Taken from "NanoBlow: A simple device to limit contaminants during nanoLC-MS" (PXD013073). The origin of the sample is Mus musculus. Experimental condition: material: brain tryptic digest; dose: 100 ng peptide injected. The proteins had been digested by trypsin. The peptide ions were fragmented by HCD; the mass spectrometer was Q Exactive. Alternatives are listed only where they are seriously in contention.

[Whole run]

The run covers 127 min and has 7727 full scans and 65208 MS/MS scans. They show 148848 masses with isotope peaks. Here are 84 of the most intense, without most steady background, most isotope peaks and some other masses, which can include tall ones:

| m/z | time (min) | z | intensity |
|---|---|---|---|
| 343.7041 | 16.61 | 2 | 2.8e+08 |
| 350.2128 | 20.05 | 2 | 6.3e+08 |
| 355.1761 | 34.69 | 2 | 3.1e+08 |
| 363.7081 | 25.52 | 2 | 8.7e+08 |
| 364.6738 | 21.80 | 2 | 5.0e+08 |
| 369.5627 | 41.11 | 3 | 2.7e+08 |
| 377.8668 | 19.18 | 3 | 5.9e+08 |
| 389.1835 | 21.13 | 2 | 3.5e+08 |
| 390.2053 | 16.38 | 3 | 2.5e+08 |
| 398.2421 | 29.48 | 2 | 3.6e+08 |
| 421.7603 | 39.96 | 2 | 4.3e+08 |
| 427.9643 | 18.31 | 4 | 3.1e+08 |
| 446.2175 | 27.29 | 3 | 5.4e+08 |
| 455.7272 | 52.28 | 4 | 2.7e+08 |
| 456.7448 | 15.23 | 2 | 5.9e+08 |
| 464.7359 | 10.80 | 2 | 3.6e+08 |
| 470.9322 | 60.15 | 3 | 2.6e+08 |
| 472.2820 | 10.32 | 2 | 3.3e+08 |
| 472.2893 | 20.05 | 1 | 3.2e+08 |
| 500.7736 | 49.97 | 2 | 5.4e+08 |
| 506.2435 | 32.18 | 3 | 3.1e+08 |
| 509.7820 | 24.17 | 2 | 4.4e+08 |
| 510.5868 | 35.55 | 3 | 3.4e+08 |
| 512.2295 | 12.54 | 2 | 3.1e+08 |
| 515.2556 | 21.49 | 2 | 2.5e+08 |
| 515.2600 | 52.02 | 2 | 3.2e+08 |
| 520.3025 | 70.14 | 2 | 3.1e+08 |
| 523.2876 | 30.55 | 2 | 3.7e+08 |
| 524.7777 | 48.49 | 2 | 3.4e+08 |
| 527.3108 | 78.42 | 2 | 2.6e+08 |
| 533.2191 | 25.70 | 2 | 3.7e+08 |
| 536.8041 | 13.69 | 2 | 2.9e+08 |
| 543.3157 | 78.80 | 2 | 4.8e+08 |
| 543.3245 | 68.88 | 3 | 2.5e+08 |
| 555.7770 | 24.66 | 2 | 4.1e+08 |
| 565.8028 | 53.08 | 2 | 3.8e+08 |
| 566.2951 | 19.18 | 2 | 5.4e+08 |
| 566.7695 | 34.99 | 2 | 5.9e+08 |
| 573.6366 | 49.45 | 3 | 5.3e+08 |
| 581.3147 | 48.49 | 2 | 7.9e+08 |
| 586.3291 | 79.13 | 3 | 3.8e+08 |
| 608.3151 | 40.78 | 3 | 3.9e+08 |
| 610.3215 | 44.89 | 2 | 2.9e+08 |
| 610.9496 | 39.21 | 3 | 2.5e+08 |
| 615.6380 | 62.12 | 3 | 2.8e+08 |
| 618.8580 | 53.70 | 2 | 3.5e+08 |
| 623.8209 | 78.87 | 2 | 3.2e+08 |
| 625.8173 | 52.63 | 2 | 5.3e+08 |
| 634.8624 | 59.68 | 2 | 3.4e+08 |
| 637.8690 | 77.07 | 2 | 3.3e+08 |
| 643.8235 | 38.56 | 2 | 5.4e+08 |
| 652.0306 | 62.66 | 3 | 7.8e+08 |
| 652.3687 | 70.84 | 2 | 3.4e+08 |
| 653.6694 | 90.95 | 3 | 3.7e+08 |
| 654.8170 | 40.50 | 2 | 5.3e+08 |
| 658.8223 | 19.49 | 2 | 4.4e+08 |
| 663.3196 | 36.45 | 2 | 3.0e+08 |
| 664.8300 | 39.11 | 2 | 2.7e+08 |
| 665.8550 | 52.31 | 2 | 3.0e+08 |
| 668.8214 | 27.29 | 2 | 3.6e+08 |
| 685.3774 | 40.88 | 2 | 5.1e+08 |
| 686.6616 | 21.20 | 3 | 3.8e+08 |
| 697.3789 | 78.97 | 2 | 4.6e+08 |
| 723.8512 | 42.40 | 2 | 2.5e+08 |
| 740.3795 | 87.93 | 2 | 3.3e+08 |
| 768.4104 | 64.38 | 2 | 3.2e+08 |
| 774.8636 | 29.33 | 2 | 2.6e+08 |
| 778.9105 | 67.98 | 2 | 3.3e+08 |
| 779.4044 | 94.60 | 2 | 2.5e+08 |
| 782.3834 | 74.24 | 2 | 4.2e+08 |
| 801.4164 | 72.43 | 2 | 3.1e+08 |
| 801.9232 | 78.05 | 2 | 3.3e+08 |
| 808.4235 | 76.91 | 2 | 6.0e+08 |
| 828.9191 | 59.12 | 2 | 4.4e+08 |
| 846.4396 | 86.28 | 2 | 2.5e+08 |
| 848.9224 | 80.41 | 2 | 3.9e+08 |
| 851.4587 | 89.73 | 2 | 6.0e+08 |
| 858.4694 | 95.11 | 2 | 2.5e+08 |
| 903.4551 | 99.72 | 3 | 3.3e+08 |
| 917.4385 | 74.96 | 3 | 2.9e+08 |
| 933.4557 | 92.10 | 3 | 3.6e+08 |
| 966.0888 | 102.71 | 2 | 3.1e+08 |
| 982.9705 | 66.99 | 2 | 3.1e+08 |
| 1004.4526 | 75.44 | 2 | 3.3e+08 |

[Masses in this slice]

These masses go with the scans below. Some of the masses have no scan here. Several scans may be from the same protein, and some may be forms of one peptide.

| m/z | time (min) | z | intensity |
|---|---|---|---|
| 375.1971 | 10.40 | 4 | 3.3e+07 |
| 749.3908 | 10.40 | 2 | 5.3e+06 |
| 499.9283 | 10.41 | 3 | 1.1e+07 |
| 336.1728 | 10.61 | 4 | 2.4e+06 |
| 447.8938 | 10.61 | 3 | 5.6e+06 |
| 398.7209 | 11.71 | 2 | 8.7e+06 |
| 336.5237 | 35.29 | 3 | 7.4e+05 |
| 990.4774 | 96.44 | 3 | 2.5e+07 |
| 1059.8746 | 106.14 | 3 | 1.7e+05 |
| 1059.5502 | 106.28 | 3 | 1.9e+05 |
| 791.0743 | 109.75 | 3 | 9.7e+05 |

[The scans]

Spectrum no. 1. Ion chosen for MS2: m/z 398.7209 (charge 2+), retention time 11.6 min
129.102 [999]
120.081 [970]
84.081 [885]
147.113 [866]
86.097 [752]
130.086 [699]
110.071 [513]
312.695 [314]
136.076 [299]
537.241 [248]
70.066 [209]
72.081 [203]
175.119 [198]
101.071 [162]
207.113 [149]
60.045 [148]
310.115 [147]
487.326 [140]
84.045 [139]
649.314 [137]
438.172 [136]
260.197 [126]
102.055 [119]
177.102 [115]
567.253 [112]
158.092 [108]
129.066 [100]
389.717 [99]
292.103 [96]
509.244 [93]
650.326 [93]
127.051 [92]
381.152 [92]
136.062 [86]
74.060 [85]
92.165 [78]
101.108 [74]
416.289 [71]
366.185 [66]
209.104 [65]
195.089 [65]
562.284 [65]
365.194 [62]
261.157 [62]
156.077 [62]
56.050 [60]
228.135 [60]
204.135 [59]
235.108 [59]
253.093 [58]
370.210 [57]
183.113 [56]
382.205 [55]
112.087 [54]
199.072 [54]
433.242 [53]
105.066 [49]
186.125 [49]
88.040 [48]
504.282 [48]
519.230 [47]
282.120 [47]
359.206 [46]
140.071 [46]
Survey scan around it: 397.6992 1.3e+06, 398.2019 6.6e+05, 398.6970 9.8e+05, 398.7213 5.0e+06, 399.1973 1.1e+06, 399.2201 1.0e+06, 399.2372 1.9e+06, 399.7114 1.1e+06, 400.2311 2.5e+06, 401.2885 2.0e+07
Rank 1: GDHAGVLK
Confidence: 99%
Peak labels:
129.102 [999] "y_1-H2O"
120.081 [970] "none"
84.081 [885] "K-NH3 immonium"
147.113 [866] "y_1"
86.097 [752] "L/I immonium"
130.086 [699] "y_1-NH3"
110.071 [513] "H immonium"
312.695 [314] "y_6(2+)"
136.076 [299] "none"
537.241 [248] "b_6"
70.066 [209] "none"
72.081 [203] "V immonium"
175.119 [198] "none"
101.071 [162] "int AG-CO"
207.113 [149] "none"
60.045 [148] "none"
310.115 [147] "b_3"
487.326 [140] "y_5"
84.045 [139] "none"
649.314 [137] "none"
438.172 [136] "b_5"
260.197 [126] "y_2"
102.055 [119] "none"
177.102 [115] "none"
567.253 [112] "none"
158.092 [108] "none"
129.066 [100] "int AG"
389.717 [99] "precursor-H2O(2+)"
292.103 [96] "b_3-H2O"
509.244 [93] "a_6"
650.326 [93] "b_7"
127.051 [92] "none"
381.152 [92] "b_4"
136.062 [86] "none"
74.060 [85] "none"
92.165 [78] "none"
101.108 [74] "K immonium"
416.289 [71] "y_4"
366.185 [66] "none"
209.104 [65] "int HA"
195.089 [65] "none"
562.284 [65] "none"
365.194 [62] "int HAGV"
261.157 [62] "none"
156.077 [62] "none"
56.050 [60] "none"
228.135 [60] "int AGV"
204.135 [59] "none"
235.108 [59] "none"
253.093 [58] "int DH"
370.210 [57] "y_7(2+)"
183.113 [56] "none"
382.205 [55] "none"
112.087 [54] "none"
199.072 [54] "none"
433.242 [53] "none"
105.066 [49] "none"
186.125 [49] "none"
88.040 [48] "D immonium"
504.282 [48] "none"
519.230 [47] "b_6-H2O"
282.120 [47] "a_3"
359.206 [46] "none"
140.071 [46] "none"

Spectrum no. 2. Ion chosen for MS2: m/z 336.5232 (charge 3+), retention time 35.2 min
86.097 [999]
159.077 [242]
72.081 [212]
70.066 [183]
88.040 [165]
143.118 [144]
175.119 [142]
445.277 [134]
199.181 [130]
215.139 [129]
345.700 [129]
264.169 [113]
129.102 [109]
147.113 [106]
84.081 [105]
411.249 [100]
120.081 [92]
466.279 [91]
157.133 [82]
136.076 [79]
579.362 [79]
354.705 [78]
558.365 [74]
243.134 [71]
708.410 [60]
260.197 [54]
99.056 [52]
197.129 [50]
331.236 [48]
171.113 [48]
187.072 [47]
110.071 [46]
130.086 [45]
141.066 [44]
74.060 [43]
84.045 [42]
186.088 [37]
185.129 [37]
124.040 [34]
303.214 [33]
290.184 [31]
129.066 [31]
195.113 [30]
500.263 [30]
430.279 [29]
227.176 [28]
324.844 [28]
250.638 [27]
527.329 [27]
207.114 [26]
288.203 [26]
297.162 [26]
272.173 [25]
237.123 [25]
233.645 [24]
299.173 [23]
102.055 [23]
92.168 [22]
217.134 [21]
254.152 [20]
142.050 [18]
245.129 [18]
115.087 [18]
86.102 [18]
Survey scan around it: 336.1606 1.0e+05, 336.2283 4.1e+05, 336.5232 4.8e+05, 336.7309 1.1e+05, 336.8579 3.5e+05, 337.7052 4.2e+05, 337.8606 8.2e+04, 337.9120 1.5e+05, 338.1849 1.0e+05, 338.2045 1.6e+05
Rank 1: DALEIYKR
Confidence: 99%
Peak labels:
86.097 [999] "L/I immonium"
159.077 [242] "a_2"
72.081 [212] "none"
70.066 [183] "none"
88.040 [165] "a_1"
143.118 [144] "none"
175.119 [142] "y_1"
445.277 [134] "none"
199.181 [130] "none"
215.139 [129] "int LE-CO"
345.700 [129] "y_5-H2O(2+)"
264.169 [113] "none"
129.102 [109] "none"
147.113 [106] "none"
84.081 [105] "K-NH3 immonium"
411.249 [100] "y_6(2+)"
120.081 [92] "none"
466.279 [91] "y_3"
157.133 [82] "int AL-CO"
136.076 [79] "Y immonium"
579.362 [79] "y_4"
354.705 [78] "y_5(2+)"
558.365 [74] "none"
243.134 [71] "int LE"
708.410 [60] "y_5"
260.197 [54] "none"
99.056 [52] "none"
197.129 [50] "none"
331.236 [48] "none"
171.113 [48] "none"
187.072 [47] "b_2"
110.071 [46] "none"
130.086 [45] "none"
141.066 [44] "none"
74.060 [43] "none"
84.045 [42] "E-H2O immonium"
186.088 [37] "none"
185.129 [37] "int AL"
124.040 [34] "none"
303.214 [33] "y_2"
290.184 [31] "y_4(2+)"
129.066 [31] "none"
195.113 [30] "none"
500.263 [30] "none"
430.279 [29] "none"
227.176 [28] "none"
324.844 [28] "none"
250.638 [27] "none"
527.329 [27] "none"
207.114 [26] "none"
288.203 [26] "none"
297.162 [26] "none"
272.173 [25] "none"
237.123 [25] "none"
233.645 [24] "y_3(2+)"
299.173 [23] "none"
102.055 [23] "E immonium"
92.168 [22] "none"
217.134 [21] "none"
254.152 [20] "none"
142.050 [18] "none"
245.129 [18] "none"
115.087 [18] "none"
86.102 [18] "none"

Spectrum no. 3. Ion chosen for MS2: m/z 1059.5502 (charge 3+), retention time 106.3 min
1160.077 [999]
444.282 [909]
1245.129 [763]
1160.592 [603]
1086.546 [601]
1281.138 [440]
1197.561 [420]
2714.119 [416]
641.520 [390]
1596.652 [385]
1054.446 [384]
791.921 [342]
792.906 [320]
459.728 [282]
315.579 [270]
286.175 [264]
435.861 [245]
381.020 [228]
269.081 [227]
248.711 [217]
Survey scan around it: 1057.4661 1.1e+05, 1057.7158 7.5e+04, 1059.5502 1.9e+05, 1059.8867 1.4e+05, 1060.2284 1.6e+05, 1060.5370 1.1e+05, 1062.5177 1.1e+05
Rank 1: TAIEAMAAVFGGTQSLHTNSFDEALGLPTVK
Confidence: 60%
Peak labels:
1160.077 [999] "y_22(2+)"
444.282 [909] "y_4"
1245.129 [763] "y_24(2+)"
1160.592 [603] "none"
1086.546 [601] "y_21(2+)"
1281.138 [440] "none"
1197.561 [420] "none"
2714.119 [416] "none"
641.520 [390] "none"
1596.652 [385] "none"
1054.446 [384] "none"
791.921 [342] "none"
792.906 [320] "none"
459.728 [282] "none"
315.579 [270] "none"
286.175 [264] "b_3"
435.861 [245] "none"
381.020 [228] "none"
269.081 [227] "none"
248.711 [217] "none"

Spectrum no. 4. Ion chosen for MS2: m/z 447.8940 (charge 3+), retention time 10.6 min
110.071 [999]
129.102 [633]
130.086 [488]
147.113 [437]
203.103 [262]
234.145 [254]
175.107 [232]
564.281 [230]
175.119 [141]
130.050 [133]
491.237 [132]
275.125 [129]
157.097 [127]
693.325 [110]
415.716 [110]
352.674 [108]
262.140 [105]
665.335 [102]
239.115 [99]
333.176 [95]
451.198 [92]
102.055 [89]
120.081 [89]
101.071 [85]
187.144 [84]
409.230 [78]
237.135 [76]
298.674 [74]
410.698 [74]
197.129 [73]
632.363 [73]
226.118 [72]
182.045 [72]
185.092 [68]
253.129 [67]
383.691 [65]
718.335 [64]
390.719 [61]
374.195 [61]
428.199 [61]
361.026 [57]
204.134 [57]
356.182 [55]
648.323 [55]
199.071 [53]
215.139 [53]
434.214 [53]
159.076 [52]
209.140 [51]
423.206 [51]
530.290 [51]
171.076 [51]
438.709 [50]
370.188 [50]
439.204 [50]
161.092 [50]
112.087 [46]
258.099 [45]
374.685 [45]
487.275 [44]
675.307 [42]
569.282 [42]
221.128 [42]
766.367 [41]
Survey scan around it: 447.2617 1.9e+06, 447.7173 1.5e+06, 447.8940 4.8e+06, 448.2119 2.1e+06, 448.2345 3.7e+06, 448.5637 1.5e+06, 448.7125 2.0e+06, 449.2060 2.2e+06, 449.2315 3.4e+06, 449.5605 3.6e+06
Rank 1: HHVLHDQNVDK
Confidence: 99%
Peak labels:
110.071 [999] "H immonium"
129.102 [633] "y_1-H2O"
130.086 [488] "y_1-NH3"
147.113 [437] "y_1"
203.103 [262] "none"
234.145 [254] "none"
175.107 [232] "none"
564.281 [230] "none"
175.119 [141] "none"
130.050 [133] "none"
491.237 [132] "b_8(2+)"
275.125 [129] "b_2"
157.097 [127] "none"
693.325 [110] "none"
415.716 [110] "none"
352.674 [108] "none"
262.140 [105] "y_2"
665.335 [102] "none"
239.115 [99] "none"
333.176 [95] "none"
451.198 [92] "none"
102.055 [89] "none"
120.081 [89] "none"
101.071 [85] "Q immonium"
187.144 [84] "none"
409.230 [78] "none"
237.135 [76] "none"
298.674 [74] "none"
410.698 [74] "none"
197.129 [73] "none"
632.363 [73] "none"
226.118 [72] "none"
182.045 [72] "none"
185.092 [68] "none"
253.129 [67] "none"
383.691 [65] "none"
718.335 [64] "y_6"
390.719 [61] "none"
374.195 [61] "b_3"
428.199 [61] "y_7(2+)"
361.026 [57] "none"
204.134 [57] "none"
356.182 [55] "b_3-H2O"
648.323 [55] "none"
199.071 [53] "none"
215.139 [53] "none"
434.214 [53] "b_7(2+)"
159.076 [52] "none"
209.140 [51] "none"
423.206 [51] "none"
530.290 [51] "none"
171.076 [51] "none"
438.709 [50] "none"
370.188 [50] "b_6(2+)"
439.204 [50] "none"
161.092 [50] "none"
112.087 [46] "none"
258.099 [45] "none"
374.685 [45] "none"
487.275 [44] "b_4"
675.307 [42] "none"
569.282 [42] "none"
221.128 [42] "none"
766.367 [41] "none"

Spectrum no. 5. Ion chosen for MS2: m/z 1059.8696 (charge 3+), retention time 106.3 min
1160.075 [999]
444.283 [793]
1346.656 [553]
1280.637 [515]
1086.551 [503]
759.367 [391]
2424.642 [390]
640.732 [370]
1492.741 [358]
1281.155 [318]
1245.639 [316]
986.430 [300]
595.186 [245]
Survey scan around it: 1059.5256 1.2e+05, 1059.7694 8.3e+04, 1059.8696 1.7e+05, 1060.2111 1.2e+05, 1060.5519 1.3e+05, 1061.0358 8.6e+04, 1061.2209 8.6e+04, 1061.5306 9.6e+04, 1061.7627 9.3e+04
Rank 1: TAIEAMAAVFGGTQSLHTN[Deamidated]SFDEALGLPTVK
Confidence: 20%
Not ruled out: TAIEAMAAVFGGTQSLHTNSFDEALGLPTVK as its M+1 isotope (15%)
A deamidated peptide is hard to tell from a heavier isotope of the unmodified one.
Peak labels, assuming the first:
1160.075 [999] "none"
444.283 [793] "y_4"
1346.656 [553] "y_26(2+)"
1280.637 [515] "none"
1086.551 [503] "none"
759.367 [391] "b_8"
2424.642 [390] "none"
640.732 [370] "none"
1492.741 [358] "y_14"
1281.155 [318] "y_25(2+)"
1245.639 [316] "y_24(2+)"
986.430 [300] "none"
595.186 [245] "none"

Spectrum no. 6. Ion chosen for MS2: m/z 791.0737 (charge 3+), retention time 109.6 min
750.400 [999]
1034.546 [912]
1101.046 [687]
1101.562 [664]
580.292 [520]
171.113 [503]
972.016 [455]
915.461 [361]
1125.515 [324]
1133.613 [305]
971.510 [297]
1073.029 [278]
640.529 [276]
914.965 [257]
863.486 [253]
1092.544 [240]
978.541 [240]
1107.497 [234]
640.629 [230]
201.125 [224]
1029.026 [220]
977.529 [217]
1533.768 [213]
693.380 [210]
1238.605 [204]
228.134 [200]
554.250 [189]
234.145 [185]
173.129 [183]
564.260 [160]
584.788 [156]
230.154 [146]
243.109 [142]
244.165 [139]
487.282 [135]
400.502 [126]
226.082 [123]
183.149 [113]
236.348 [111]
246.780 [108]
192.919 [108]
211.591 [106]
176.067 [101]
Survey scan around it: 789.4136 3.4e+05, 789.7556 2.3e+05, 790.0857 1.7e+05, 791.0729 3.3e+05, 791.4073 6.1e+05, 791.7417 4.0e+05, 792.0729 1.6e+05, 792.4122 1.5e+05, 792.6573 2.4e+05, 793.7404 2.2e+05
Rank 1: GLGSDLDSSLASLVGNLGISGTTSK and a sodium ion in place of a proton (+21.982 Da), position not fixed by the fragments
Confidence: 90%
Peak labels:
750.400 [999] "y_8"
1034.546 [912] "y_11"
1101.046 [687] "y_23(2+)"
1101.562 [664] "none"
580.292 [520] "y_6"
171.113 [503] "b_2"
972.016 [455] "y_20(2+) 13C"
915.461 [361] "y_19(2+) 13C"
1125.515 [324] "b_12"
1133.613 [305] "y_12"
971.510 [297] "y_20(2+)"
1073.029 [278] "none"
640.529 [276] "none"
914.965 [257] "y_19(2+)"
863.486 [253] "y_9"
1092.544 [240] "y_23-NH3(2+)"
978.541 [240] "y_10 13C"
1107.497 [234] "b_12-H2O"
640.629 [230] "none"
201.125 [224] "int SL"
1029.026 [220] "y_21(2+)"
977.529 [217] "y_10"
1533.768 [213] "none"
693.380 [210] "y_7"
1238.605 [204] "b_13"
228.134 [200] "b_3"
554.250 [189] "none"
234.145 [185] "y_2"
173.129 [183] "int SL-CO"
564.260 [160] "none"
584.788 [156] "none"
230.154 [146] "none"
243.109 [142] "none"
244.165 [139] "none"
487.282 [135] "none"
400.502 [126] "none"
226.082 [123] "none"
183.149 [113] "none"
236.348 [111] "none"
246.780 [108] "none"
192.919 [108] "none"
211.591 [106] "none"
176.067 [101] "none"

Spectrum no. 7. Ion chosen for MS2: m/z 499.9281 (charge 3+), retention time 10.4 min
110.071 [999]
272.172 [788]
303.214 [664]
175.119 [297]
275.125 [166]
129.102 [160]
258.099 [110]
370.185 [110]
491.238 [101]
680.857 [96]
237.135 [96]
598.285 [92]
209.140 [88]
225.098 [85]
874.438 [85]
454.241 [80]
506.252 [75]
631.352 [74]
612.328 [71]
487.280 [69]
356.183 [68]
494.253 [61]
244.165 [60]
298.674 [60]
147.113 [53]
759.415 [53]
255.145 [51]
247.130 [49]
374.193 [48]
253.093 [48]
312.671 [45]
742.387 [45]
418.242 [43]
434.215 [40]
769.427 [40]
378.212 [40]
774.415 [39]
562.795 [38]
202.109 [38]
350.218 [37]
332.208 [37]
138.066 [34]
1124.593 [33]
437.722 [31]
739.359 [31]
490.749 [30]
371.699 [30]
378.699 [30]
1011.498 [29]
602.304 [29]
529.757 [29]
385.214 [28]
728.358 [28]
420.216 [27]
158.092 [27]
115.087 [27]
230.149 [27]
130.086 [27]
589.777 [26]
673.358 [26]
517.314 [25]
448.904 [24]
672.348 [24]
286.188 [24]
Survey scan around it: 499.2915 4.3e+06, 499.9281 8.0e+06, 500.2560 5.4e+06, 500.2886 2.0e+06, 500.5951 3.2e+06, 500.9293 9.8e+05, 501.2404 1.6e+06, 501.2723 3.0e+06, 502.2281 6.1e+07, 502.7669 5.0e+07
Compared with scan 4, this peptide measures about 156.10 Da heavier. Shared peaks include scan 4's b_2, b_3, b_4, b_6(2+), b_7(2+) and b_8(2+). Moved by the same mass, divided by the ion's charge: that scan's y_1 to 303.214 (y_2 here), y_2 to 418.242 (y_3 here), y_6 to 874.438 (y_7 here), y_7(2+) to 506.252 (y_8(2+) here).
Rank 1: HHVLHDQNVDKR
Confidence: 99%
Peak labels:
110.071 [999] "H immonium"
272.172 [788] "none"
303.214 [664] "y_2"
175.119 [297] "y_1"
275.125 [166] "b_2"
129.102 [160] "none"
258.099 [110] "none"
370.185 [110] "b_6(2+)"
491.238 [101] "b_8(2+)"
680.857 [96] "y_11(2+)"
237.135 [96] "int HV"
598.285 [92] "b_10(2+)"
209.140 [88] "int HV-CO"
225.098 [85] "int HD-CO"
874.438 [85] "y_7"
454.241 [80] "y_11(3+)"
506.252 [75] "y_8(2+)"
631.352 [74] "y_5"
612.328 [71] "y_10(2+)"
487.280 [69] "b_4"
356.183 [68] "b_3-H2O"
494.253 [61] "precursor-NH3(3+)"
244.165 [60] "none"
298.674 [60] "none"
147.113 [53] "none"
759.415 [53] "y_6"
255.145 [51] "none"
247.130 [49] "a_2"
374.193 [48] "b_3"
253.093 [48] "int HD"
312.671 [45] "b_5(2+)"
742.387 [45] "y_6-NH3"
418.242 [43] "y_3"
434.215 [40] "b_7(2+)"
769.427 [40] "none"
378.212 [40] "none"
774.415 [39] "none"
562.795 [38] "y_9(2+)"
202.109 [38] "none"
350.218 [37] "int HVL"
332.208 [37] "none"
138.066 [34] "b_2(2+)"
1124.593 [33] "none"
437.722 [31] "y_7(2+)"
739.359 [31] "b_6"
490.749 [30] "none"
371.699 [30] "y_6-NH3(2+)"
378.699 [30] "none"
1011.498 [29] "y_8"
602.304 [29] "none"
529.757 [29] "none"
385.214 [28] "none"
728.358 [28] "none"
420.216 [27] "none"
158.092 [27] "y_1-NH3"
115.087 [27] "none"
230.149 [27] "none"
130.086 [27] "none"
589.777 [26] "b_10-NH3(2+)"
673.358 [26] "none"
517.314 [25] "y_4"
448.904 [24] "none"
672.348 [24] "y_11-NH3(2+)"
286.188 [24] "y_2-NH3"

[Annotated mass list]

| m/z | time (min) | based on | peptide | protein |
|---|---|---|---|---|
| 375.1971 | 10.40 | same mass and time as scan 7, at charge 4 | HHVLHDQNVDKR | Ogdh |
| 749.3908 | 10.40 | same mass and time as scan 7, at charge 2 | HHVLHDQNVDKR | Ogdh |
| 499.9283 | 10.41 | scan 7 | HHVLHDQNVDKR | Ogdh |
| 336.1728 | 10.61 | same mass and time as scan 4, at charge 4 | HHVLHDQNVDK | Ogdh |
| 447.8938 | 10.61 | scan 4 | HHVLHDQNVDK | Ogdh |
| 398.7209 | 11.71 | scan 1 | GDHAGVLK | Fscn1 |
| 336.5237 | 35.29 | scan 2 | DALEIYKR | Snap91 |
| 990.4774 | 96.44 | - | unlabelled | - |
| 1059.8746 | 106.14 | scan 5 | TAIEAMAAVFGGTQSLHTN[Deamidated]SFDEALGLPTVK (only a guess) | Mmut, if the peptide is right |
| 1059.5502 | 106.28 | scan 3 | TAIEAMAAVFGGTQSLHTNSFDEALGLPTVK (uncertain) | Mmut, if the peptide is right |
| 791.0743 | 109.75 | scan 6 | GLGSDLDSSLASLVGNLGISGTTSK with a sodium ion in place of a proton (+21.982 Da) (unlocalised) | Snap91 |

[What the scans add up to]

- Scans 2 and 6: 2 peptides of Clathrin coat assembly protein AP180 (Snap91, Q61548). These scans cover residues 232-239 and 750-774 of its 901 residues.
- Scans 4 and 7: 2 peptides of 2-oxoglutarate dehydrogenase complex component E1 (Ogdh, Q60597). These scans cover residues 687-698 of its 1023 residues.